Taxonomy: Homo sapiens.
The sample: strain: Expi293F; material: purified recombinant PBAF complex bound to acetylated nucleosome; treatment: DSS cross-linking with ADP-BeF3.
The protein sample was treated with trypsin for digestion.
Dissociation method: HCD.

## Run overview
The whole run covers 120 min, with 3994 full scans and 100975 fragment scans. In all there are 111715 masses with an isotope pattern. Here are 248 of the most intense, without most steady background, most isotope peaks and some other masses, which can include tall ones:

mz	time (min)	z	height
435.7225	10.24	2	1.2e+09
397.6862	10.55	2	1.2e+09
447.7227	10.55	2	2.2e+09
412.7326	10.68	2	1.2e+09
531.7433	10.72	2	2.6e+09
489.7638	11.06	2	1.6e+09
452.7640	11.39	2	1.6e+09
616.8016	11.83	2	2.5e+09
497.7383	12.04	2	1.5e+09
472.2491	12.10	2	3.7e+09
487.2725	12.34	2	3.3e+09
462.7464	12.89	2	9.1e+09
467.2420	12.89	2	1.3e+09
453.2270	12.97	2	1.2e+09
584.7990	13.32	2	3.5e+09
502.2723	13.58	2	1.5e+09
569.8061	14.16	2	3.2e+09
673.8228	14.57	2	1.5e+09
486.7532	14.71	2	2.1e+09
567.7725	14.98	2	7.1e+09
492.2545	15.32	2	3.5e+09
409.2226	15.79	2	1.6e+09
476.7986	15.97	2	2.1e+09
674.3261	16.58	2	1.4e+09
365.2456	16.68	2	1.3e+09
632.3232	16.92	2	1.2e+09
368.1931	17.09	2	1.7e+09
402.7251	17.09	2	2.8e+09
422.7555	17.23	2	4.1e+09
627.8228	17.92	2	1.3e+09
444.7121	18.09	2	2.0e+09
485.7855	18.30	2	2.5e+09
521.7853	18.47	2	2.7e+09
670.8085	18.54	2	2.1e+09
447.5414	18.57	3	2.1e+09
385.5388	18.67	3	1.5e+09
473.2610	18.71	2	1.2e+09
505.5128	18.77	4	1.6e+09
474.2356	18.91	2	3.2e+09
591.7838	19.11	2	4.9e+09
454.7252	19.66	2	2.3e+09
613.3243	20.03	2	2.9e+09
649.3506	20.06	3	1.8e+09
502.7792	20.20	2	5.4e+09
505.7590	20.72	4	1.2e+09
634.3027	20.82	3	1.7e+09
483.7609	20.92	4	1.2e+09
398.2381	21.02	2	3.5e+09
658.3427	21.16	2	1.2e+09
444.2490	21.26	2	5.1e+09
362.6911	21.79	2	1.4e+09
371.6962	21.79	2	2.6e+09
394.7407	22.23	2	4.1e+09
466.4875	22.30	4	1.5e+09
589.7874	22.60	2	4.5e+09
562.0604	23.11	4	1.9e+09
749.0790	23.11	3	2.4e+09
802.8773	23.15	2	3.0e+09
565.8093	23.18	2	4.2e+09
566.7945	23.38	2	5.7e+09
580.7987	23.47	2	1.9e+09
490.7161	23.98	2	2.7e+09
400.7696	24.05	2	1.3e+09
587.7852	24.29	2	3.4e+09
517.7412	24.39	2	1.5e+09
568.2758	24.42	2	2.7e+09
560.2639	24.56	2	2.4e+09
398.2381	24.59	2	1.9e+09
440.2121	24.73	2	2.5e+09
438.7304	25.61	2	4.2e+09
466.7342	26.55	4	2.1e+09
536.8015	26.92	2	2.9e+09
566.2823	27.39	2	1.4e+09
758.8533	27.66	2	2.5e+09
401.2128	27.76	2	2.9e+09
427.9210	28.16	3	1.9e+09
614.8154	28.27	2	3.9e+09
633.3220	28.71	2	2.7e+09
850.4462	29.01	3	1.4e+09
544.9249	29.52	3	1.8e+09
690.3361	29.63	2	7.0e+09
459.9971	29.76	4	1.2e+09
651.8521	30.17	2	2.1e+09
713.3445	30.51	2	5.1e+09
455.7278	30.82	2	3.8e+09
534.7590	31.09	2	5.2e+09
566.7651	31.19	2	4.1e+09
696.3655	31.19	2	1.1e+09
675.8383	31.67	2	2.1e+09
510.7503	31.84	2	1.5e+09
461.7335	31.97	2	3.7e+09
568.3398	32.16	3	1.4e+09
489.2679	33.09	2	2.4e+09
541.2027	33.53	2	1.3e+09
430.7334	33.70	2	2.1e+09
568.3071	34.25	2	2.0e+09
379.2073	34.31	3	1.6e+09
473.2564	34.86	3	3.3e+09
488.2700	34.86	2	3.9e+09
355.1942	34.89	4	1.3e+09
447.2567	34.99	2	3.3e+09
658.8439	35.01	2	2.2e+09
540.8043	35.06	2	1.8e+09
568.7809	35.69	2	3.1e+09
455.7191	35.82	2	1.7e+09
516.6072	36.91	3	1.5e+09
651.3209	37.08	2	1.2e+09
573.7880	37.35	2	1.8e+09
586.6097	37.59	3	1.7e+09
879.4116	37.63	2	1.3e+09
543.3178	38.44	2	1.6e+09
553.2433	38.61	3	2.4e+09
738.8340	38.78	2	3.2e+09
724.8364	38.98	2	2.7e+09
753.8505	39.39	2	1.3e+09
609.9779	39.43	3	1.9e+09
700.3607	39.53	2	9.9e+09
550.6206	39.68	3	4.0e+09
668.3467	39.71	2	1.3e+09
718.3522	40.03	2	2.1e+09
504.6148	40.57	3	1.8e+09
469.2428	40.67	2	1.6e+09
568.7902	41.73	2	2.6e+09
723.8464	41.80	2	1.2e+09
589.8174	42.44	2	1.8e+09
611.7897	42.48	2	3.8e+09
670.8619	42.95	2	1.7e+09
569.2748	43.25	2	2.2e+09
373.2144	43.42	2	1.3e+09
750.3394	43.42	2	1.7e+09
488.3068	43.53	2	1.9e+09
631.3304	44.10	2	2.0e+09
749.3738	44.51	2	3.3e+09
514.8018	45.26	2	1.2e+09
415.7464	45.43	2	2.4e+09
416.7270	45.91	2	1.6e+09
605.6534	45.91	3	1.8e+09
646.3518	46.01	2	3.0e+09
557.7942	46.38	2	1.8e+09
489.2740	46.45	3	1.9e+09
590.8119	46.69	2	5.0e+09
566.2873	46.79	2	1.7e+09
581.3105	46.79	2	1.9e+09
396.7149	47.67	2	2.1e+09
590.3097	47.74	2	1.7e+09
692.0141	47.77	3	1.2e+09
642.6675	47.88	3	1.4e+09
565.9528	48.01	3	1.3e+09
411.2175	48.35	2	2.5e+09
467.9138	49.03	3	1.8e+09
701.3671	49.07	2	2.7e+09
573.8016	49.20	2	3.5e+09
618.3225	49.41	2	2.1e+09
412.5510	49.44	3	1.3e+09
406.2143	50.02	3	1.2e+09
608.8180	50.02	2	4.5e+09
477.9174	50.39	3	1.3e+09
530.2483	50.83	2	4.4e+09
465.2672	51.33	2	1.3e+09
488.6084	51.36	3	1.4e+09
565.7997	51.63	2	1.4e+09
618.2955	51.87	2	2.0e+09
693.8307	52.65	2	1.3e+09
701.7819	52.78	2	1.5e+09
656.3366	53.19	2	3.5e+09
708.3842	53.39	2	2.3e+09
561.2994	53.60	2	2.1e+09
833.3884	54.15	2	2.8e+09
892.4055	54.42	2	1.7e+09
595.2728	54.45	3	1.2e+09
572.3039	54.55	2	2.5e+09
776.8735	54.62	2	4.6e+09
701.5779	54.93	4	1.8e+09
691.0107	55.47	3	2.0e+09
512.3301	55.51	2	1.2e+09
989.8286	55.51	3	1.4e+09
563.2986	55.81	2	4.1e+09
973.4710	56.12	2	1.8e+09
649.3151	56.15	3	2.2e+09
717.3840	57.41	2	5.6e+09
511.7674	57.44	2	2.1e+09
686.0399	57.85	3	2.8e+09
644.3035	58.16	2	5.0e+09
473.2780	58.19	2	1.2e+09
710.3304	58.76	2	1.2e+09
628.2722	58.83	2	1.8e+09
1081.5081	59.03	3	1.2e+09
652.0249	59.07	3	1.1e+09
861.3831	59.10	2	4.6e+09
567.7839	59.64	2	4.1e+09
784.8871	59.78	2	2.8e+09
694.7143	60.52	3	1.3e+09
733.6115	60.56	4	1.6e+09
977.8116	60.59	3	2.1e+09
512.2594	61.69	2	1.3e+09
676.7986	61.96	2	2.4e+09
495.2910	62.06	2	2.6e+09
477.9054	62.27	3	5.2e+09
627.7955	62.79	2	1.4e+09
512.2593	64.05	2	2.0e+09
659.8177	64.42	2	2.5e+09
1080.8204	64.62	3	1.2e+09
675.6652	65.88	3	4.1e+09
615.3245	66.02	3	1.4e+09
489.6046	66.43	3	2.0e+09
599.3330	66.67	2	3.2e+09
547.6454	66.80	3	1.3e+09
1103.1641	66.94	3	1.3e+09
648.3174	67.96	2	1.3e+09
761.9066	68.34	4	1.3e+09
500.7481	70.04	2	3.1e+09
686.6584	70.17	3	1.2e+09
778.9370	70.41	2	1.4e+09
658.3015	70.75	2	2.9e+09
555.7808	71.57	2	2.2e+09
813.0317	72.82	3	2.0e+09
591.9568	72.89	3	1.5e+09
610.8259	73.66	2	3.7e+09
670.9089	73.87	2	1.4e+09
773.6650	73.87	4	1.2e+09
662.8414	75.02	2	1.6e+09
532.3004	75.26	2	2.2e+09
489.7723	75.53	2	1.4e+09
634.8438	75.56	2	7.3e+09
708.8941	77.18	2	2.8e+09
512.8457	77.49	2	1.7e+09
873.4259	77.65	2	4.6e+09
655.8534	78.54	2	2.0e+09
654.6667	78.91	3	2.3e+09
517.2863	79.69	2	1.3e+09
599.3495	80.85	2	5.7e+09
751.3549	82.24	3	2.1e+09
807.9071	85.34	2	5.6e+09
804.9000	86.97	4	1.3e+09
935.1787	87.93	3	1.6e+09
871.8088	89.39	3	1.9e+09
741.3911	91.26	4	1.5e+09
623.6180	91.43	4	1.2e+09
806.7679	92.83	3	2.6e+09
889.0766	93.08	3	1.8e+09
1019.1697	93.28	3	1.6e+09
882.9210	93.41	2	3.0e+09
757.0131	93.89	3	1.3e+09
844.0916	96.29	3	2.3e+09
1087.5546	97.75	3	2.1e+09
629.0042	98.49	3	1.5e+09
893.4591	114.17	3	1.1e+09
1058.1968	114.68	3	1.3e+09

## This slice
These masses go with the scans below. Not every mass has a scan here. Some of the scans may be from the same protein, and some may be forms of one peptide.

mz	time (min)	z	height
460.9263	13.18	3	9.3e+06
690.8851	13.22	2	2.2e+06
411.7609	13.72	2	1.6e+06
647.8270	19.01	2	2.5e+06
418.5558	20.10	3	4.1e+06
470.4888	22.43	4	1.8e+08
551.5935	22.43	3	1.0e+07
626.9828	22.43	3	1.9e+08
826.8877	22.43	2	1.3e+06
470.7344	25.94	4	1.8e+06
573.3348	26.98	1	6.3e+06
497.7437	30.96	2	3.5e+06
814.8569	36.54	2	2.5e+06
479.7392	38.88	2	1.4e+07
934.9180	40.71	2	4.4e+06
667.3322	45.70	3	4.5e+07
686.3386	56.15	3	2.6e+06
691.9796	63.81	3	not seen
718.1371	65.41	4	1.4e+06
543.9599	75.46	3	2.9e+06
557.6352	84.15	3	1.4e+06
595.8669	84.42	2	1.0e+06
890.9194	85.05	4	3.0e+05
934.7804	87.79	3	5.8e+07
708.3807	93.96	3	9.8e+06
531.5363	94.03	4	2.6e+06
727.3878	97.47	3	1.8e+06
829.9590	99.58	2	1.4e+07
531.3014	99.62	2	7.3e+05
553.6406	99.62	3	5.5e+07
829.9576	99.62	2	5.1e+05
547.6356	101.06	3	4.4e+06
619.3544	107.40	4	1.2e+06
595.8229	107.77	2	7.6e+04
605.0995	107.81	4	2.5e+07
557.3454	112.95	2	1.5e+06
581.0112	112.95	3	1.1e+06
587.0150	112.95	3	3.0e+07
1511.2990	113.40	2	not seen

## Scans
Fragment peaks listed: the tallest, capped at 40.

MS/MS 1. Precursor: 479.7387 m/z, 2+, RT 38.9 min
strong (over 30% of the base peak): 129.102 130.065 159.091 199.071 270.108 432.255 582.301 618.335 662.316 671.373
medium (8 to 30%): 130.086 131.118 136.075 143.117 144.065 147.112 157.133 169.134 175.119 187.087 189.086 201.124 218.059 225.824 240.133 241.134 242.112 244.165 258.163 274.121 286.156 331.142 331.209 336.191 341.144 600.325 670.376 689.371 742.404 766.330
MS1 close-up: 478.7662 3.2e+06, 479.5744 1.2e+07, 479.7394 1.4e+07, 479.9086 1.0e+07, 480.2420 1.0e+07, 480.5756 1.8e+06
First choice: D[Dehydrated]TAAWTVGR
Estimated probability: 45%
Alternatives: DT[Dehydrated]AAWTVGR, 40%; another sequence or form, 15%
These differ only in where the modification sits.
Protein: Importin subunit beta-1 (KPNB1, Q14974)
Annotated peaks (top candidate): {"immonium W": 159.091, "y1": 175.119, "b2": 199.071, "TV internal": 201.124, "a3": 242.112, "b3": 270.108, "y3": 331.209, "b4": 341.144, "y4": 432.255, "y5-18": 600.325, "y5": 618.335, "y6": 689.371, "y7-18": 742.404}

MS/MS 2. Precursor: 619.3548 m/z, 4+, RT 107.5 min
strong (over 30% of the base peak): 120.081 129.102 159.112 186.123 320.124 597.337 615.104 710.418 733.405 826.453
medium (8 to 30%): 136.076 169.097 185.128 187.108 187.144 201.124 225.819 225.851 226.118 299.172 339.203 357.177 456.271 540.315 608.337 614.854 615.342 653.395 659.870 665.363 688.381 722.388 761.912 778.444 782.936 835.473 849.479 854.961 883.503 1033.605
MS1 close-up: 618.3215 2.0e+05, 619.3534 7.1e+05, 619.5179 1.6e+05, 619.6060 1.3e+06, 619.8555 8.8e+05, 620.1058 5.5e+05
First choice: SVK[Carbamidomethyl]PQILSVFGDIALAIGGEFKK
Estimated probability: 50%
Alternatives: [Carbamidomethyl]-SVKPQILSVFGDIALAIGGEFKK, 20%; another sequence or form, 30%
These differ only in where the modification sits.
Protein: Importin subunit beta-1 (KPNB1, Q14974), if the peptide is right
Annotated peaks (top candidate): {"immonium F": 120.081, "y1-18": 129.102, "a2": 159.112, "b2-18": 169.097, "IA internal": 185.128, "b2": 187.108, "LS internal": 201.124, "PQ internal": 226.118, "b5(2+)": 299.172, "FGD internal": 320.124, "PQI internal": 339.203, "GDIA internal": 357.177, "b5": 597.337, "y5": 608.337, "p-18(4+)": 614.854, "p-17(4+)": 615.104, "y13(2+)": 659.870, "y6": 665.363, "b6": 710.418, "y14(2+)": 733.405, "y7": 778.444, "y15(2+)": 782.936, "y16(2+)": 826.453, "y8": 849.479, "y10": 1033.605}

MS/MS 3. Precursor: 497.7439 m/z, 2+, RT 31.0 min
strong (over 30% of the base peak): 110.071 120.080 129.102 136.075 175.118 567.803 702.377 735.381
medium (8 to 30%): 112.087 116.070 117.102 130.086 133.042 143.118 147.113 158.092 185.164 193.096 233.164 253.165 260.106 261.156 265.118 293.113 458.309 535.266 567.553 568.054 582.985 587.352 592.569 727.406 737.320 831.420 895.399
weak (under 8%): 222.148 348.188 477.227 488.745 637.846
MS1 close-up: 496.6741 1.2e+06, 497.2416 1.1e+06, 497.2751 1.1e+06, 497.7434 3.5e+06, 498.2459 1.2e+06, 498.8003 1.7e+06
First choice: VC[Carbamidomethyl]SIC[Carbamidomethyl]LSR
Estimated probability: 98%
Protein: Cell division cycle 7-related protein kinase (CDC7, O00311)
Annotated peaks: {"immonium R-17": 112.087, "immonium C(cam)": 133.042, "y1-17": 158.092, "y1": 175.118, "b2": 260.106, "y4": 535.266, "y6": 735.381}

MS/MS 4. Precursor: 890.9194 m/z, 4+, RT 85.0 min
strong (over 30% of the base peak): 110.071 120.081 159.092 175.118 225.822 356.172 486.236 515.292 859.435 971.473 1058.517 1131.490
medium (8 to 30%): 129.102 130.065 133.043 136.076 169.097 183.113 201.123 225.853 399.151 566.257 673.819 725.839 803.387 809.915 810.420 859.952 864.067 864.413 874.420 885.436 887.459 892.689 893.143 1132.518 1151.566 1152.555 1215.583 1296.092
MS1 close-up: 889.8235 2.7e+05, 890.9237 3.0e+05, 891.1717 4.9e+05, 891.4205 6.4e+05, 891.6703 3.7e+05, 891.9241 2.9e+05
First choice: AFHLFC[Carbamidomethyl]LRPALYEVPDGEWQC[Carbamidomethyl]PAC[Carbamidomethyl]QPATAR
Estimated probability: 90%
Protein: Tyrosine-protein kinase BAZ1B (BAZ1B, Q9UIG0)
Annotated peaks: {"immonium H": 110.071, "immonium F": 120.081, "immonium C(cam)": 133.043, "immonium Y": 136.076, "immonium W": 159.092, "PA internal": 169.097, "y1": 175.118, "b3": 356.172, "PDGE internal": 399.151, "y9(2+)": 486.236, "y5": 515.292, "y10(2+)": 566.257, "y7": 803.387, "b13(2+)": 809.915, "b13(2+) isotope": 810.420, "b14(2+)": 859.435, "b21(3+)": 864.067, "y8": 874.420, "y9": 971.473, "b18(2+)": 1058.517, "y10": 1131.490, "b19(2+)": 1151.566, "b20(2+)": 1215.583}

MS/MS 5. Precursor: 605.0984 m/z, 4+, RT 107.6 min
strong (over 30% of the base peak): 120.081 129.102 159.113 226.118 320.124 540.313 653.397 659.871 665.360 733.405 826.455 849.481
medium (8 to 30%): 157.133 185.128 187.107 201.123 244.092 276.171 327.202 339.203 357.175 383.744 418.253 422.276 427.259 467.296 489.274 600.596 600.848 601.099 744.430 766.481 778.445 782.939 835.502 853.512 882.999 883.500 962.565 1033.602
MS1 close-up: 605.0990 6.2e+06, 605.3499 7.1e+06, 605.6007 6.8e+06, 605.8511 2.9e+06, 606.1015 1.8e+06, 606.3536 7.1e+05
First choice: SVKPQILSVFGDIALAIGGEFKK
Estimated probability: 99%
Protein: Importin subunit beta-1 (KPNB1, Q14974)
Annotated peaks: {"immonium F": 120.081, "y1-18": 129.102, "IA-28 internal": 157.133, "a2": 159.113, "IA internal": 185.128, "b2": 187.107, "LS internal": 201.123, "PQ internal": 226.118, "GGE internal": 244.092, "FK internal": 276.171, "FGD internal": 320.124, "b6(2+)": 327.202, "PQI internal": 339.203, "GDIA internal": 357.175, "b7(2+)": 383.744, "b8-18(2+)": 418.253, "y3": 422.276, "b8(2+)": 427.259, "KPQI internal": 467.296, "y14(3+)": 489.274, "b5": 540.313, "p-18(4+)": 600.596, "p-17(4+)": 600.848, "p-17(4+) isotope": 601.099, "b6": 653.397, "y13(2+)": 659.871, "y6": 665.360, "y14(2+)": 733.405, "y21(3+)": 744.430, "b7": 766.481, "y7": 778.445, "y15(2+)": 782.939, "y16(2+)": 826.455, "b8-18": 835.502, "y8": 849.481, "b8": 853.512, "y17(2+)": 882.999, "y17(2+) isotope": 883.500, "y9": 962.565, "y10": 1033.602}

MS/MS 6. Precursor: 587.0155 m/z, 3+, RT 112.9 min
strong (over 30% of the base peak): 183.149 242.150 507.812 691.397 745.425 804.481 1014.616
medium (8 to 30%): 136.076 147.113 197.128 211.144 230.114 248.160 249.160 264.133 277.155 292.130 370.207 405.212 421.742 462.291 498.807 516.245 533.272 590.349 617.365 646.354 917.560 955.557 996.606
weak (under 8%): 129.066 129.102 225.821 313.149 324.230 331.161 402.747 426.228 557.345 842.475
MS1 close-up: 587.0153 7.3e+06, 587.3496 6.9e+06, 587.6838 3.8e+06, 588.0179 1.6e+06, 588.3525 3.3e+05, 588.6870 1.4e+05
First choice: GALQYLVPILTQTLTK
Estimated probability: 99%
Protein: Importin subunit beta-1 (KPNB1, Q14974)
Annotated peaks: {"b2": 129.066, "y1-18": 129.102, "immonium Y": 136.076, "y1": 147.113, "PI-28 internal": 183.149, "VP internal": 197.128, "PI internal": 211.144, "TQ internal": 230.114, "b3": 242.150, "y2": 248.160, "YL-28 internal": 249.160, "QY-28 internal": 264.133, "YL internal": 277.155, "QY internal": 292.130, "TQT-18 internal": 313.149, "PIL internal": 324.230, "TQT internal": 331.161, "b4": 370.207, "y7(2+)": 402.747, "LQY internal": 405.212, "y4": 462.291, "y9-18(2+)": 498.807, "y9(2+)": 507.812, "b5-17": 516.245, "b5": 533.272, "y10(2+)": 557.345, "y5": 590.349, "b6": 646.354, "y6": 691.397, "b7": 745.425, "y7": 804.481, "b8": 842.475, "y8": 917.560, "b9": 955.557, "y9-18": 996.606, "y9": 1014.616}

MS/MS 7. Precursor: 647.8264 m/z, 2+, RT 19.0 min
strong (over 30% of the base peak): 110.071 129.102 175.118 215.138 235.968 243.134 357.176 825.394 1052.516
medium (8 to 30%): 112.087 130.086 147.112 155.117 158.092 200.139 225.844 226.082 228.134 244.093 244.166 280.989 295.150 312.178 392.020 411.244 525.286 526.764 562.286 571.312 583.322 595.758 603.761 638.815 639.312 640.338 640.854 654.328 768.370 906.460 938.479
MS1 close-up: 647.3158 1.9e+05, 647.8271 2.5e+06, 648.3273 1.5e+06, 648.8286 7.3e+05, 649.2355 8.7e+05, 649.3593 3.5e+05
First choice: LENLGNENVHR
Estimated probability: 99%
Protein: Importin subunit beta-1 (KPNB1, Q14974)
Annotated peaks: {"immonium H": 110.071, "immonium R-17": 112.087, "y1-17": 158.092, "y1": 175.118, "NL-28 internal": 200.139, "a2": 215.138, "EN-18 internal": 226.082, "NL internal": 228.134, "b2": 243.134, "EN internal": 244.093, "y2-17": 295.150, "y2": 312.178, "b3": 357.176, "y3": 411.244, "y4": 525.286, "y9(2+)": 526.764, "p-18(2+)": 638.815, "p-17(2+)": 639.312, "y5": 654.328, "y6": 768.370, "y7": 825.394, "y8": 938.479, "y9": 1052.516}

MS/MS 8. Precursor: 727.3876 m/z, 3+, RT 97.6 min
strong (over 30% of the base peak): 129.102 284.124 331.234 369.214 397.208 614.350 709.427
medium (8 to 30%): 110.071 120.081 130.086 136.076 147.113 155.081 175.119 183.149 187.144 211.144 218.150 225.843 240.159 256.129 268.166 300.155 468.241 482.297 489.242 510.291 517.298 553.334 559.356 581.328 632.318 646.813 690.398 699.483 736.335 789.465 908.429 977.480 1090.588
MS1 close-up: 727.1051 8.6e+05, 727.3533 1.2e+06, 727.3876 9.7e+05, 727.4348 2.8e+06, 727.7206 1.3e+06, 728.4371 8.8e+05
First choice: VQH[Carbamidomethyl]QDALQISDVVMASLLR
Estimated probability: 20%
Alternatives: [Carbamidomethyl]-VQHQDALQISDVVMASLLR, 10%; VQHQD[Carbamidomethyl]ALQISDVVMASLLR, 5%; another sequence or form, 65%
These differ only in where the modification sits.
Protein: Importin subunit beta-1 (KPNB1, Q14974), if the peptide is right
Annotated peaks (top candidate): {"immonium H": 110.071, "y1": 175.119, "b8(2+)": 489.242, "y5": 559.356, "b11(2+)": 646.813, "y6": 690.398, "b6": 736.335, "y7": 789.465, "b8": 977.480, "y10": 1090.588}

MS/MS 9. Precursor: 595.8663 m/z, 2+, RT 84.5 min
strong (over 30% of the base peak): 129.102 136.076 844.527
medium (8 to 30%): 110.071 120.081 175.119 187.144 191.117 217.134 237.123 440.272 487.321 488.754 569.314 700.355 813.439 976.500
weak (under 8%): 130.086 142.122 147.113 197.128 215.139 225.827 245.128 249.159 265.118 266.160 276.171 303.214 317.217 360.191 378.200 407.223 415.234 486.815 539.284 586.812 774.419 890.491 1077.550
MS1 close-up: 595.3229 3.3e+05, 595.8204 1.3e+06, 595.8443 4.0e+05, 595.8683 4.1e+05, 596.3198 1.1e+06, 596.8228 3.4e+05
First choice: AFKPFLGIGLK
Estimated probability: 99%
Protein: Importin subunit beta-1 (KPNB1, Q14974)
Annotated peaks: {"immonium F": 120.081, "y1-18": 129.102, "y1-17": 130.086, "y1": 147.113, "a2": 191.117, "y3": 317.217, "PFLG internal": 415.234, "y9(2+)": 486.815, "y5": 487.321, "y8": 844.527}

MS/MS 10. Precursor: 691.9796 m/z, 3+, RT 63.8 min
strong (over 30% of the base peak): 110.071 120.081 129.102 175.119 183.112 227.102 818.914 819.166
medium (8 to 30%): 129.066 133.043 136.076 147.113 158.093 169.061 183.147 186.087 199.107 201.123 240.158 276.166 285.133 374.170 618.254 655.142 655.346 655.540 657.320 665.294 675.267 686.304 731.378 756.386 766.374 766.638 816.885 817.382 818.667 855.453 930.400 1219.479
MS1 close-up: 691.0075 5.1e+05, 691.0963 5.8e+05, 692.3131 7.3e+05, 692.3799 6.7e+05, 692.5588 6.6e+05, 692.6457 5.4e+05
First choice: HFIMQVVC[Carbamidomethyl]EAT[Dehydrated]QC[Carbamidomethyl]PDTR
Estimated probability: 20%
Alternatives: HFIMQVVC[Carbamidomethyl]EATQC[Carbamidomethyl]PD[Dehydrated]TR, 15%; another sequence or form, 65%
These differ only in where the modification sits.
Protein: Importin subunit beta-1 (KPNB1, Q14974), if the peptide is right
Annotated peaks (top candidate): {"immonium H": 110.071, "immonium F": 120.081, "immonium C(cam)": 133.043, "y1-17": 158.093, "y1": 175.119, "y2": 276.166, "b2": 285.133, "y3-17": 374.170, "b5": 657.320, "p-17(3+)": 686.304, "b6": 756.386, "b7": 855.453, "y8": 930.400, "y10": 1219.479}

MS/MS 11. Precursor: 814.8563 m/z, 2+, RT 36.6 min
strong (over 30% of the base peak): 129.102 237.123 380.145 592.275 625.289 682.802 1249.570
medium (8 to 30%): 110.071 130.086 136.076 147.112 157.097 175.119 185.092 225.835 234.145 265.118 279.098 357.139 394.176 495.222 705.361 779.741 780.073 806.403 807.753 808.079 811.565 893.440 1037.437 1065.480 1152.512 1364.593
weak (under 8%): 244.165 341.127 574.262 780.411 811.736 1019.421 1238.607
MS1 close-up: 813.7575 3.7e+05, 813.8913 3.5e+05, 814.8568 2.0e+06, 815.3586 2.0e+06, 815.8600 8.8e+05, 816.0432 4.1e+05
First choice: TYDPSGDSTLPTC[Carbamidomethyl]SK
Estimated probability: 99%
Protein: Nucleolar protein 58 (NOP58, Q9Y2X3)
Annotated peaks: {"y1-18": 129.102, "y1-17": 130.086, "immonium Y": 136.076, "y1": 147.112, "PS-28 internal": 157.097, "PS internal": 185.092, "y2": 234.145, "a2": 237.123, "b2": 265.118, "YD internal": 279.098, "DPSG internal": 357.139, "b3": 380.145, "y3": 394.176, "y4": 495.222, "y5-18": 574.262, "y5": 592.275, "y12(2+)": 625.289, "y13(2+)": 682.802, "y6": 705.361, "y7": 806.403, "y8": 893.440, "b10-18": 1019.421, "b10": 1037.437, "y10": 1065.480, "y11": 1152.512, "y12": 1249.570, "y13": 1364.593}

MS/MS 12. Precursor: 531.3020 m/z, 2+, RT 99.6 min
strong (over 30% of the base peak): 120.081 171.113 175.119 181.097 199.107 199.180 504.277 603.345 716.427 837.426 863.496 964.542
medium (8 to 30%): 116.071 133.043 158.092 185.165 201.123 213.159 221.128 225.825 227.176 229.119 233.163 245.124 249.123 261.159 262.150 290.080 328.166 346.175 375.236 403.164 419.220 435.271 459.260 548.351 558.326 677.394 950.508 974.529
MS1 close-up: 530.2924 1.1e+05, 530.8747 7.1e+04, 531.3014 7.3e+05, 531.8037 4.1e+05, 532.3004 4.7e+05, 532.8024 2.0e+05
First choice: PTFLVELSR
Estimated probability: 99%
Protein: Importin subunit beta-1 (KPNB1, Q14974)
Annotated peaks: {"immonium F": 120.081, "y1-17": 158.092, "a2": 171.113, "y1": 175.119, "b2-18": 181.097, "LV-28 internal": 185.165, "b2": 199.107, "LS internal": 201.123, "LV internal": 213.159, "TF-28 internal": 221.128, "VE internal": 229.119, "FL-28 internal": 233.163, "y2-17": 245.124, "TF internal": 249.123, "FL internal": 261.159, "y2": 262.150, "b3-18": 328.166, "b3": 346.175, "y3": 375.236, "b4": 459.260, "y4": 504.277, "b5": 558.326, "y5": 603.345, "y6": 716.427, "y7": 863.496, "y8": 964.542}

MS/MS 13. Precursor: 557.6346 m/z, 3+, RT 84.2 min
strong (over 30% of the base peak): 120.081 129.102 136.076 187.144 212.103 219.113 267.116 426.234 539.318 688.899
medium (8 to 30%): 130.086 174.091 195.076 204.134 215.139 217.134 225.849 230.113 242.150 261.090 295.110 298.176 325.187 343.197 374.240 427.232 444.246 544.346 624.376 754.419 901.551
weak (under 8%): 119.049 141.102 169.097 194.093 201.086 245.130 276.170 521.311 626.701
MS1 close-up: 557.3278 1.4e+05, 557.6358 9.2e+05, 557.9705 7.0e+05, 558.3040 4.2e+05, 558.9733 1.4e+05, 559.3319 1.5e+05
First choice: no confident match

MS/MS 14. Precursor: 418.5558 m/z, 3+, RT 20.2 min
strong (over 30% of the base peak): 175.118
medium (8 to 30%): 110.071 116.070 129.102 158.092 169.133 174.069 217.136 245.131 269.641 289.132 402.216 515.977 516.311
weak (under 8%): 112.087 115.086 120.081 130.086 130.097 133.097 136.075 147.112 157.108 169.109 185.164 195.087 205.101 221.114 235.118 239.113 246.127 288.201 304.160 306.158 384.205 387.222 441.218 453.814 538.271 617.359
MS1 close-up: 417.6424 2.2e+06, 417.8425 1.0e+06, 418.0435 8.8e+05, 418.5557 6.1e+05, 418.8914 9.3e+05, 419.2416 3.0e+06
First choice: HRN[Deamidated]EVTVELR
Estimated probability: 95%
Protein: Importin subunit alpha-4 (KPNA3, O00505)
Annotated peaks: {"immonium H": 110.071, "immonium R-17": 112.087, "y1-18": 157.108, "y1-17": 158.092, "y1": 175.118, "b3(2+)": 205.101, "y2": 288.201, "y4": 516.311, "y5": 617.359}

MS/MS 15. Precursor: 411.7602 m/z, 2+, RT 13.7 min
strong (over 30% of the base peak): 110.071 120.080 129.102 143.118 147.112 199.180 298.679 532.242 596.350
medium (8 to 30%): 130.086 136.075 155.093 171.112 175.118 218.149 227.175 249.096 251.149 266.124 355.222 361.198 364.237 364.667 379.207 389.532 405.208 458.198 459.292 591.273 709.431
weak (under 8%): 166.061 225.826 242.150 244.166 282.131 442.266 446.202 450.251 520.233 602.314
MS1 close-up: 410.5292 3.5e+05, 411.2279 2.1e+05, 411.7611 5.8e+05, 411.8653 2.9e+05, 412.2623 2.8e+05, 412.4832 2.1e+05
First choice: IIHQLAK
Estimated probability: 98%
Protein: Importin subunit alpha-4 (KPNA3, O00505) (or a close relative)
Annotated peaks: {"immonium H": 110.071, "y1-18": 129.102, "y1-17": 130.086, "y1": 147.112, "a2": 199.180, "y2": 218.149, "b2": 227.175, "QL internal": 242.150, "IH internal": 251.149, "HQ internal": 266.124, "y5(2+)": 298.679, "y6(2+)": 355.222, "b3": 364.237, "IHQ internal": 379.207, "y4-17": 442.266, "y4": 459.292, "y5": 596.350, "y6": 709.431}

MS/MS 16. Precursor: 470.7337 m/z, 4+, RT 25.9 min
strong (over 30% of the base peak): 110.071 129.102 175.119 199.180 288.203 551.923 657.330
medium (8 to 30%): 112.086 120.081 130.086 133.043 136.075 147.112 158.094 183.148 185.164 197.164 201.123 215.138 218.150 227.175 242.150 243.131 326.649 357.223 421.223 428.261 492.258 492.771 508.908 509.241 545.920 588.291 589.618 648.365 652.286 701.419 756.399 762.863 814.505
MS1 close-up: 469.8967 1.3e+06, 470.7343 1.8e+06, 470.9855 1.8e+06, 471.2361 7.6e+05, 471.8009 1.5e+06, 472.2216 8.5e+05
First choice: LLETTDRPDGHQNN[Deamidated]LR
Estimated probability: 45%
Alternatives: another sequence or form, 55%
Protein: Importin subunit beta-1 (KPNB1, Q14974), if the peptide is right
Annotated peaks: {"immonium H": 110.071, "immonium R-17": 112.086, "y1-17": 158.094, "y1": 175.119, "a2": 199.180, "b2": 227.175, "y2": 288.203, "y13(3+)": 508.908, "y13(3+) isotope": 509.241, "y14(3+)": 551.923, "y15(3+)": 589.618, "y13(2+)": 762.863}

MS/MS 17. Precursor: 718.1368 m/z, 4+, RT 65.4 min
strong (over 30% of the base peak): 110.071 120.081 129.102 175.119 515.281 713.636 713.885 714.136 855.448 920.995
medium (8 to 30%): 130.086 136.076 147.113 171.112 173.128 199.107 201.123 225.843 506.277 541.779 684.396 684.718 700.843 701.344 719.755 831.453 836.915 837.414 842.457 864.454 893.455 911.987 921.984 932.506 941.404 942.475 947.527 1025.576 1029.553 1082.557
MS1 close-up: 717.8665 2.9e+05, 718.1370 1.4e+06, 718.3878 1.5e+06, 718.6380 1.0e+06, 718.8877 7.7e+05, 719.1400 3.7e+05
First choice: ISGSVTSAKPGYHDIITIPTGATNIEVK
Estimated probability: 90%
Protein: A disintegrin and metalloproteinase with thrombospondin motifs 1 (ADAMTS1, Q9UHI8)
Annotated peaks: {"immonium H": 110.071, "y1-18": 129.102, "y1-17": 130.086, "immonium Y": 136.076, "y1": 147.113, "PT-28 internal": 171.112, "a2": 173.128, "PT internal": 199.107, "b2": 201.123, "y10-18(2+)": 506.277, "y10(2+)": 515.281, "b14(2+)": 700.843, "b14(2+) isotope": 701.344, "p-18(4+)": 713.636, "p-17(4+)": 713.885, "p-17(4+) isotope": 714.136, "b9": 831.453, "y24(3+)": 842.457, "b17-18(2+)": 855.448, "b17(2+)": 864.454, "b18-18(2+)": 911.987, "b18(2+)": 920.995, "y9": 932.506, "y10": 1029.553}

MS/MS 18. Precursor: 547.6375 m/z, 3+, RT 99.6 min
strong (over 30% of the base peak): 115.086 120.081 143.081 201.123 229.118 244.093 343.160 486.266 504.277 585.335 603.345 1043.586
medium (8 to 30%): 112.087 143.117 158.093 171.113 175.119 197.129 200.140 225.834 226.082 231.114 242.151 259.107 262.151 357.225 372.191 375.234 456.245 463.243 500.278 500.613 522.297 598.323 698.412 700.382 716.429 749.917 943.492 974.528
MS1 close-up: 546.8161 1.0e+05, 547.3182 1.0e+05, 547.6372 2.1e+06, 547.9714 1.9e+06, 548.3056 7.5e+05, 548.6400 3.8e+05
Compared with scan 12, the neutral mass is about 579.30 Da heavier. The peaks in common include that scan's y1, y2, y3, y4, y5 and y6.
First choice: AAVENLPT[Dehydrated]FLVELSR
Estimated probability: 85%
Alternatives: another sequence or form, 15%
Protein: Importin subunit beta-1 (KPNB1, Q14974)
Annotated peaks: {"immonium R-17": 112.087, "a2": 115.086, "immonium F": 120.081, "b2": 143.081, "AV-28 internal": 143.117, "y1-17": 158.093, "AV internal": 171.113, "y1": 175.119, "LS internal": 201.123, "EN-18 internal": 226.082, "VE internal": 229.118, "T[Dehydrated]F internal": 231.114, "b3": 242.151, "EN internal": 244.093, "y2": 262.151, "VEN internal": 343.160, "y3-18": 357.225, "y3": 375.234, "VENL internal": 456.245, "y4-18": 486.266, "y13(3+)": 500.278, "y13(3+) isotope": 500.613, "y4": 504.277, "y9(2+)": 522.297, "y5-18": 585.335, "b6": 598.323, "y5": 603.345, "y6-18": 698.412, "y12(2+)": 700.382, "y6": 716.429, "y13(2+)": 749.917, "y9": 1043.586}

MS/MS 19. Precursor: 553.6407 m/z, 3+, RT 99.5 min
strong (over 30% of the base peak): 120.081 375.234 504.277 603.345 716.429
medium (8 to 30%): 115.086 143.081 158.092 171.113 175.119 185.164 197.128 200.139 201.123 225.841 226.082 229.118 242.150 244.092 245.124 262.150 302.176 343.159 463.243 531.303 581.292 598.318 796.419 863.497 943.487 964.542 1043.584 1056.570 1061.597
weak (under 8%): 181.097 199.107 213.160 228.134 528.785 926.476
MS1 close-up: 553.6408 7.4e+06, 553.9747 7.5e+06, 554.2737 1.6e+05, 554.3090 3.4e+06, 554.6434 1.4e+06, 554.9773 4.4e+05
Relative to scan 18, this peptide measures about 18.01 Da heavier. Recurring here: that scan's b3, b6, y1, y2, y3, y4, y5 and y6. Moved by the same mass, divided by the ion's charge: scan 18's y9 to 1061.597, y9(2+) to 531.303.
First choice: AAVENLPTFLVELSR
Estimated probability: 99%
Protein: Importin subunit beta-1 (KPNB1, Q14974)
Annotated peaks: {"a2": 115.086, "immonium F": 120.081, "b2": 143.081, "y1-17": 158.092, "AV internal": 171.113, "y1": 175.119, "PT-18 internal": 181.097, "LV-28 internal": 185.164, "PT internal": 199.107, "NL-28 internal": 200.139, "LS internal": 201.123, "LV internal": 213.160, "EN-18 internal": 226.082, "NL internal": 228.134, "VE internal": 229.118, "b3": 242.150, "EN internal": 244.092, "y2-17": 245.124, "y2": 262.150, "y5(2+)": 302.176, "VEN internal": 343.159, "y3": 375.234, "y4": 504.277, "y9(2+)": 531.303, "b6-17": 581.292, "b6": 598.318, "y5": 603.345, "y6": 716.429, "b8": 796.419, "y7": 863.497, "b9": 943.487, "y8": 964.542, "y9-18": 1043.584, "b10": 1056.570, "y9": 1061.597}

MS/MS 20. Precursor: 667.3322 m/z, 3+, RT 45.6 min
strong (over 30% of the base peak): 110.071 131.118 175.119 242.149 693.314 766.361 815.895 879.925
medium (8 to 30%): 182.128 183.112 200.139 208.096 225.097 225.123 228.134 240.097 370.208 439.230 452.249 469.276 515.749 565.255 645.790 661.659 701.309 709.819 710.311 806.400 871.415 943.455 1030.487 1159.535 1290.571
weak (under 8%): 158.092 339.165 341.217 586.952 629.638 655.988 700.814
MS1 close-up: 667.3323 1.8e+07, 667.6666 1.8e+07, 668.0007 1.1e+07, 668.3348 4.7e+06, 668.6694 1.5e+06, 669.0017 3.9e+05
First choice: LQQVLQMESHIQSTSDR
Estimated probability: 99%
Protein: Importin subunit beta-1 (KPNB1, Q14974)
Annotated peaks: {"immonium H": 110.071, "y1-17": 158.092, "y1": 175.119, "QV-28 internal": 200.139, "SH internal": 225.097, "b2-17": 225.123, "QV internal": 228.134, "b2": 242.149, "QVL internal": 341.217, "b3": 370.208, "b4-17": 452.249, "b4": 469.276, "y9(2+)": 515.749, "y5": 565.255, "y15(3+)": 586.952, "y16(3+)": 629.638, "y11(2+)": 645.790, "p-17(3+)": 661.659, "y6": 693.314, "y12-18(2+)": 700.814, "y12-17(2+)": 701.309, "y12(2+)": 709.819, "y13(2+)": 766.361, "y7": 806.400, "y14(2+)": 815.895, "y15-17(2+)": 871.415, "y15(2+)": 879.925, "y8": 943.455, "y9": 1030.487, "y10": 1159.535, "y11": 1290.571}

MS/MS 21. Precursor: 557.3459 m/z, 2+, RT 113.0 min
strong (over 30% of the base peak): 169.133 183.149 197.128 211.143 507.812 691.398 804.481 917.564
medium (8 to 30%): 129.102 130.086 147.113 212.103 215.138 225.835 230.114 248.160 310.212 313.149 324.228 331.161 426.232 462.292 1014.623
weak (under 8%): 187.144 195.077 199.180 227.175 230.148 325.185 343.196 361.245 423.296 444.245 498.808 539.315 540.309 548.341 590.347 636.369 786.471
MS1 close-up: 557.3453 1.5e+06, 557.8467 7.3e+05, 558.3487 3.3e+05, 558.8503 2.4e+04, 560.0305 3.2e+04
Relative to scan 6, the neutral mass is about 645.35 Da lighter. The two peak together, so the shorter may have broken off the longer in the ion source. Shared peaks include scan 6's y2, y4, y5, y6, y7, y8, y9 and y9(2+). Moved by the same mass: scan 6's b8 to 197.128 (b2 here), b9 to 310.212 (b3 here).
First choice: VPILTQTLTK
Estimated probability: 99%
Protein: Importin subunit beta-1 (KPNB1, Q14974)
Annotated peaks: {"y1-18": 129.102, "y1-17": 130.086, "y1": 147.113, "a2": 169.133, "PI-28 internal": 183.149, "LT-28 internal": 187.144, "b2": 197.128, "IL-28 internal": 199.180, "PI internal": 211.143, "TQ-18 internal": 212.103, "LT internal": 215.138, "IL internal": 227.175, "TQ internal": 230.114, "y2-18": 230.148, "y2": 248.160, "b3": 310.212, "TQT-18 internal": 313.149, "PIL internal": 324.228, "LTQ-18 internal": 325.185, "TQT internal": 331.161, "LTQ internal": 343.196, "y3": 361.245, "b4": 423.296, "LTQT internal": 444.245, "y4": 462.292, "y9-18(2+)": 498.808, "y9(2+)": 507.812, "p-18(2+)": 548.341, "y5": 590.347, "y6": 691.398, "y7-18": 786.471, "y7": 804.481, "y8": 917.564, "y9": 1014.623}

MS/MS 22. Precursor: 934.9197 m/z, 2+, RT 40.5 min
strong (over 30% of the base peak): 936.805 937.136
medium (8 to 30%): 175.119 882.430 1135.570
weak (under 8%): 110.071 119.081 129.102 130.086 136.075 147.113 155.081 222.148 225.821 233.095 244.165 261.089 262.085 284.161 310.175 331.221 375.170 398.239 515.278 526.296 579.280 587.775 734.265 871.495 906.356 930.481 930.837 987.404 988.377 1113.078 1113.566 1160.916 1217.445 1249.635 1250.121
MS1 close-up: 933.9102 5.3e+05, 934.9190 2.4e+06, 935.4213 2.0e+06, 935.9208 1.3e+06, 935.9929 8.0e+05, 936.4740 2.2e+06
First choice: unidentified

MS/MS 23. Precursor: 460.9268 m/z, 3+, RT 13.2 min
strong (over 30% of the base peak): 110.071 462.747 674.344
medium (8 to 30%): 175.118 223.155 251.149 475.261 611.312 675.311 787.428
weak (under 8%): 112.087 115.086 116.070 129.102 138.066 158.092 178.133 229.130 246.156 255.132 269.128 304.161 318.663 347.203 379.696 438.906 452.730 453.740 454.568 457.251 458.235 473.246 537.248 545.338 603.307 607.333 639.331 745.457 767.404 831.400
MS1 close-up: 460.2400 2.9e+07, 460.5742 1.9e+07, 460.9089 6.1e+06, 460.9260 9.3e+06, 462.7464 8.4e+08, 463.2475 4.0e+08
First choice: HRNEVTVELRK
Estimated probability: 90%
Protein: Importin subunit alpha-4 (KPNA3, O00505)
Annotated peaks: {"immonium H": 110.071, "immonium R-17": 112.087, "y1-18": 129.102, "b4(2+)": 269.128, "b5(2+)": 318.663, "b4": 537.248, "y4": 545.338, "y6": 745.457}

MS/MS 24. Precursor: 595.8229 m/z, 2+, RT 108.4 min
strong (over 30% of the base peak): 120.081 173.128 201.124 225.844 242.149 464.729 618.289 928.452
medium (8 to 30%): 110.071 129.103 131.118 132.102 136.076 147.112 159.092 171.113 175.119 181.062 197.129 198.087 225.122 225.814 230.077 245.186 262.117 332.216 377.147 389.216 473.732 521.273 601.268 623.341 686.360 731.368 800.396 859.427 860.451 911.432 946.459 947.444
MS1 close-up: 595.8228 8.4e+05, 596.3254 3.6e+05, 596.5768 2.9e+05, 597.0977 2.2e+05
First choice: IQFNDLQSLL
Estimated probability: 99%
Protein: Importin subunit beta-1 (KPNB1, Q14974)
Annotated peaks: {"immonium F": 120.081, "y1": 132.102, "b2-17": 225.122, "b2": 242.149, "y2": 245.186, "y3": 332.216, "b3": 389.216, "b5": 618.289, "b6": 731.368, "b7": 859.427, "b8-18": 928.452, "b8": 946.459}

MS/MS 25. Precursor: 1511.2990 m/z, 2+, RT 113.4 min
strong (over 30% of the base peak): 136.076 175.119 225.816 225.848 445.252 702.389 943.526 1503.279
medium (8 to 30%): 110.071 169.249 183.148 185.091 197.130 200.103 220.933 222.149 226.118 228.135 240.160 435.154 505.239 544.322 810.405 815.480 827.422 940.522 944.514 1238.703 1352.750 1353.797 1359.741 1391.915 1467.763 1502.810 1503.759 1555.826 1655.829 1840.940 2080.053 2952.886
First choice: AQNVTLEAILQNATSDNPVVQLSAVQAAR
Estimated probability: 90%
Protein: Importin subunit alpha-4 (KPNA3, O00505)
Annotated peaks: {"y1": 175.119, "b2": 200.103, "y4": 445.252, "y5": 544.322, "y7": 702.389, "b8-17": 810.405, "y8": 815.480, "b8": 827.422, "b9": 940.522, "y9": 943.526, "y12": 1238.703, "y13": 1352.750, "b14": 1467.763, "p-17(2+)": 1502.810, "y18": 1840.940}

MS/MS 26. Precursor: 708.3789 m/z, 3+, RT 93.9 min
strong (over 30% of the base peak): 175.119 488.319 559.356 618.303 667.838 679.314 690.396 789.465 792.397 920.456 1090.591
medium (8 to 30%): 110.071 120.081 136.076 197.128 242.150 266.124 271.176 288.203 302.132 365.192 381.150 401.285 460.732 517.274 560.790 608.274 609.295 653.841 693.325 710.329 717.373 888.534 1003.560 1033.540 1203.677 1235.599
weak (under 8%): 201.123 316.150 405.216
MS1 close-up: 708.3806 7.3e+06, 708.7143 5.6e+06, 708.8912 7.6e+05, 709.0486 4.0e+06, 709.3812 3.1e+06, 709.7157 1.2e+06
First choice: VQHQDALQISDVVMASLLR
Estimated probability: 99%
Protein: Importin subunit beta-1 (KPNB1, Q14974)
Annotated peaks: {"immonium H": 110.071, "y1": 175.119, "IS internal": 201.123, "LQ internal": 242.150, "QH internal": 266.124, "y2-17": 271.176, "y2": 288.203, "SDV internal": 302.132, "ISD internal": 316.150, "b3": 365.192, "HQD internal": 381.150, "y3": 401.285, "b8(2+)": 460.732, "y4": 488.319, "b9(2+)": 517.274, "y5": 559.356, "b10(2+)": 560.790, "b5": 608.274, "b11-18(2+)": 609.295, "b11(2+)": 618.303, "b12(2+)": 667.838, "b6": 679.314, "y6": 690.396, "b13(2+)": 717.373, "y7": 789.465, "b7": 792.397, "y8": 888.534, "b8": 920.456, "y9": 1003.560, "b9": 1033.540, "y10": 1090.591, "y11": 1203.677, "b11": 1235.599}

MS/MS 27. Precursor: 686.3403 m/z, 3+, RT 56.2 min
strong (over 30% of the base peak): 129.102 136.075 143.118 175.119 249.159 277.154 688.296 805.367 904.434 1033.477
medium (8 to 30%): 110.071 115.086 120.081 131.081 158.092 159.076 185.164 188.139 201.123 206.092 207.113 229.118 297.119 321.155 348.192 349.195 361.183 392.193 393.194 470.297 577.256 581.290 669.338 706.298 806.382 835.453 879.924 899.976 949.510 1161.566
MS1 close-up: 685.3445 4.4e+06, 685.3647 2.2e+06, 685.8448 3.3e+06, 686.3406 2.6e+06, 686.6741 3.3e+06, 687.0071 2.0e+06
First choice: [Carbamidomethyl]-LQQVLQMESHIQSTSDR
Estimated probability: 25%
Alternatives: another sequence or form, 75%
Protein: Importin subunit beta-1 (KPNB1, Q14974), if the peptide is right
Annotated peaks: {"immonium H": 110.071, "a1": 143.118, "y1-17": 158.092, "y1": 175.119, "y15(2+)": 879.924}

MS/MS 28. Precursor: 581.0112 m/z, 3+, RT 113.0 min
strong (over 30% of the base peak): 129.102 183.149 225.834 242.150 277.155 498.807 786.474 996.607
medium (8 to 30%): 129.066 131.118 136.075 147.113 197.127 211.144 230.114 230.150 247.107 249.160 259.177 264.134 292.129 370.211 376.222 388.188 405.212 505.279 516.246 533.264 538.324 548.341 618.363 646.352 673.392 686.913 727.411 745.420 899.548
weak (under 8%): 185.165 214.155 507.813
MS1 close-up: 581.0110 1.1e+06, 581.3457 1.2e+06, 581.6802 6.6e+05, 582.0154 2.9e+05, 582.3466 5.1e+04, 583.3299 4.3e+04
Compared with scan 6, the neutral mass is about 18.01 Da lighter. The peaks in common include that scan's b2, b3, b4, b5, b6, b7 and y1. Moved by the same mass: that scan's y2 to 230.150, y6 to 673.392, y7 to 786.474, y8 to 899.548, y9 to 996.607.
First choice: GALQYLVPILTQTLT[Dehydrated]K
Estimated probability: 70%
Alternatives: GALQYLVPILTQT[Dehydrated]LTK, 10%; GALQYLVPILT[Dehydrated]QTLTK, 10%
These differ only in where the modification sits.
Protein: Importin subunit beta-1 (KPNB1, Q14974)
Annotated peaks (top candidate): {"b2": 129.066, "y1-18": 129.102, "immonium Y": 136.075, "y1": 147.113, "PI-28 internal": 183.149, "VP internal": 197.127, "PI internal": 211.144, "a3": 214.155, "TQ internal": 230.114, "y2": 230.150, "b3": 242.150, "YL-28 internal": 249.160, "QY-28 internal": 264.134, "YL internal": 277.155, "QY internal": 292.129, "b4": 370.211, "YLV internal": 376.222, "LQY internal": 405.212, "y9(2+)": 498.807, "a5": 505.279, "b5-17": 516.246, "b5": 533.264, "y14(3+)": 538.324, "y10(2+)": 548.341, "a6": 618.363, "b6": 646.352, "y6": 673.392, "b7-18": 727.411, "b7": 745.420, "y7": 786.474, "y8": 899.548, "y9": 996.607}

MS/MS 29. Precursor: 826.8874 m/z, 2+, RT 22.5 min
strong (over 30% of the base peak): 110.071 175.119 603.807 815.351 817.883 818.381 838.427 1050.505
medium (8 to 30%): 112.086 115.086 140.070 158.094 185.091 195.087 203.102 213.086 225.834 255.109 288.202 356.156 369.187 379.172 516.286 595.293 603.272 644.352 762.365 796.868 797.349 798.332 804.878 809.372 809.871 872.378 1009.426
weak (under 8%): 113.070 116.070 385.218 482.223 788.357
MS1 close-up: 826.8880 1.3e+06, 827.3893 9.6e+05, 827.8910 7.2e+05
First choice: ETTDRPDGHQNNLR
Estimated probability: 99%
Protein: Importin subunit beta-1 (KPNB1, Q14974)
Annotated peaks: {"immonium H": 110.071, "immonium R-17": 112.086, "y1-17": 158.094, "y1": 175.119, "GH internal": 195.087, "a2": 203.102, "b2-18": 213.086, "y2": 288.202, "DRP internal": 369.187, "y3-17": 385.218, "y4": 516.286, "y10-17(2+)": 595.293, "b5": 603.272, "y10(2+)": 603.807, "y5": 644.352, "y13(2+)": 762.365, "b7-18": 797.349, "b7-17": 798.332, "b7": 815.351, "p-18(2+)": 817.883, "p-17(2+)": 818.381, "y7": 838.427, "b8": 872.378, "b9": 1009.426, "y9": 1050.505}

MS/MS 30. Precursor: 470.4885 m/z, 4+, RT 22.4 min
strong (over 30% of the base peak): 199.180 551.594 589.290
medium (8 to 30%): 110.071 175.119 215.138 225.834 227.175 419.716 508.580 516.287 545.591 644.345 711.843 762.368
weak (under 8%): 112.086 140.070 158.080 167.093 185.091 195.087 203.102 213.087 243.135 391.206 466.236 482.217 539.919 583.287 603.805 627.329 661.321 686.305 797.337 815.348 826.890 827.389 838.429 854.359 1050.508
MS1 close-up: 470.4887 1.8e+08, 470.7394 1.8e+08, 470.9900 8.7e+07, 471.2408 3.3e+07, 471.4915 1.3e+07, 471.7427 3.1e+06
Against scan 29, the neutral mass is about 226.16 Da heavier. The two peak together, so the shorter may have broken off the longer in the ion source. Recurring here: that scan's y1, y4, y5, y7, y9, y10(2+) and y13(2+).
First choice: LLETTDRPDGHQNNLR
Estimated probability: 99%
Protein: Importin subunit beta-1 (KPNB1, Q14974)
Annotated peaks: {"immonium H": 110.071, "immonium R-17": 112.086, "GH-28 internal": 167.093, "y1": 175.119, "PD-28 internal": 185.091, "GH internal": 195.087, "a2": 199.180, "TT internal": 203.102, "PD internal": 213.087, "LE-28 internal": 215.138, "b2": 227.175, "LE internal": 243.135, "y6(2+)": 391.206, "y7(2+)": 419.716, "p-17(4+)": 466.236, "y13(3+)": 508.580, "y4": 516.287, "y14(3+)": 551.594, "y15(3+)": 589.290, "y10(2+)": 603.805, "y5": 644.345, "y11(2+)": 661.321, "y12(2+)": 711.843, "y13(2+)": 762.368, "y14(2+)": 826.890, "y14(2+) isotope": 827.389, "y7": 838.429, "y9": 1050.508}

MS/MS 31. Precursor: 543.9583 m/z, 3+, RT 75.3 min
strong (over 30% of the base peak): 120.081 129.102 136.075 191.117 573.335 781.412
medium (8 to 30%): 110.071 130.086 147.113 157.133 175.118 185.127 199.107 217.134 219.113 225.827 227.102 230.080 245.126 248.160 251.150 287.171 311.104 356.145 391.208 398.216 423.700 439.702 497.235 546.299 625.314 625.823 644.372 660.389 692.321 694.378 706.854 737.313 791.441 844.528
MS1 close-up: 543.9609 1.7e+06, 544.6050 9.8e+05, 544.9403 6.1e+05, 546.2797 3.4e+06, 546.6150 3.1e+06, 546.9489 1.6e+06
First choice: YM[Oxidation]EAFKPFLGIGLK
Estimated probability: 60%
Alternatives: another sequence or form, 40%
Protein: Importin subunit beta-1 (KPNB1, Q14974), if the peptide is right
Annotated peaks: {"immonium F": 120.081, "y1-18": 129.102, "y1-17": 130.086, "immonium Y": 136.075, "y1": 147.113, "b2": 311.104, "y12(2+)": 660.389, "y8": 844.528}

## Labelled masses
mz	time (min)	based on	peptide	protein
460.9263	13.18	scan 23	HRNEVTVELRK	KPNA3
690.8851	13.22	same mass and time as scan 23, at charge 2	HRNEVTVELRK	KPNA3
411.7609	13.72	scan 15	IIHQLAK	KPNA3 (or a close relative)
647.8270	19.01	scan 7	LENLGNENVHR	KPNB1
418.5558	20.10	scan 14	HRN[Deamidated]EVTVELR	KPNA3
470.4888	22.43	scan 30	LLETTDRPDGHQNNLR	KPNB1
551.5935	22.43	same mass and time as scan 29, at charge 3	ETTDRPDGHQNNLR	KPNB1
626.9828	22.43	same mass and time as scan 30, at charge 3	LLETTDRPDGHQNNLR	KPNB1
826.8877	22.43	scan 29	ETTDRPDGHQNNLR	KPNB1
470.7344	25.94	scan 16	LLETTDRPDGHQNN[Deamidated]LR (only a guess)	KPNB1, if the peptide is right
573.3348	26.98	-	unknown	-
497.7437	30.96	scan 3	VC[Carbamidomethyl]SIC[Carbamidomethyl]LSR	CDC7
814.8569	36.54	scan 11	TYDPSGDSTLPTC[Carbamidomethyl]SK	NOP58
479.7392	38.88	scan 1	D[Dehydrated]TAAWTVGR (site uncertain)	KPNB1
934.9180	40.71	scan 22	unknown	-
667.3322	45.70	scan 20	LQQVLQMESHIQSTSDR	KPNB1
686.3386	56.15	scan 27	[Carbamidomethyl]-LQQVLQMESHIQSTSDR (only a guess)	KPNB1, if the peptide is right
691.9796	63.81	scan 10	HFIMQVVC[Carbamidomethyl]EAT[Dehydrated]QC[Carbamidomethyl]PDTR (only a guess)	KPNB1, if the peptide is right
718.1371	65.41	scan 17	ISGSVTSAKPGYHDIITIPTGATNIEVK	ADAMTS1
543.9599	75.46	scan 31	YM[Oxidation]EAFKPFLGIGLK (uncertain)	KPNB1, if the peptide is right
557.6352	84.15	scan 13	unknown	-
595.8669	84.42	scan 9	AFKPFLGIGLK	KPNB1
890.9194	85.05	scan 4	AFHLFC[Carbamidomethyl]LRPALYEVPDGEWQC[Carbamidomethyl]PAC[Carbamidomethyl]QPATAR	BAZ1B
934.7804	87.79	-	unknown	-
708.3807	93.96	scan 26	VQHQDALQISDVVMASLLR	KPNB1
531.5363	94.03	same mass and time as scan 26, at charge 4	VQHQDALQISDVVMASLLR	KPNB1
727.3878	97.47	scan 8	VQH[Carbamidomethyl]QDALQISDVVMASLLR (only a guess)	KPNB1, if the peptide is right
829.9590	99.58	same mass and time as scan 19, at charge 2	AAVENLPTFLVELSR	KPNB1
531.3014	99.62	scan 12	PTFLVELSR	KPNB1
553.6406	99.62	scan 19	AAVENLPTFLVELSR	KPNB1
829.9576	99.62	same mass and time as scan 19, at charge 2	AAVENLPTFLVELSR	KPNB1
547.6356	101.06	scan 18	AAVENLPT[Dehydrated]FLVELSR	KPNB1
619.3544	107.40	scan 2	SVK[Carbamidomethyl]PQILSVFGDIALAIGGEFKK (uncertain)	KPNB1, if the peptide is right
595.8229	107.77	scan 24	IQFNDLQSLL	KPNB1
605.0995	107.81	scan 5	SVKPQILSVFGDIALAIGGEFKK	KPNB1
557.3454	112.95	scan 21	VPILTQTLTK	KPNB1
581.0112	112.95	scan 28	GALQYLVPILTQTLT[Dehydrated]K (site uncertain)	KPNB1
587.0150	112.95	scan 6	GALQYLVPILTQTLTK	KPNB1
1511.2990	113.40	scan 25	AQNVTLEAILQNATSDNPVVQLSAVQAAR	KPNA3

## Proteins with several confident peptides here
- Scans 1, 5, 6, 7, 9, 12, 18, 19, 20, 21, 24, 26, 28, 29 and 30: 13 peptides of Importin subunit beta-1 (KPNB1, Q14974). These scans cover residues 28-42, 317-332, 426-434, 510-525, 558-584, 595-613, 649-659 and 697-730 of its 876 residues. Scans 2, 8, 10, 16, 27 and 31 may belong here too.
- Scans 14, 15, 23 and 25: 4 peptides of Importin subunit alpha-4 (KPNA3, O00505). These scans cover residues 28-38, 68-96 and 373-379 of its 521 residues. 1 of the peptides could also come from a close relative.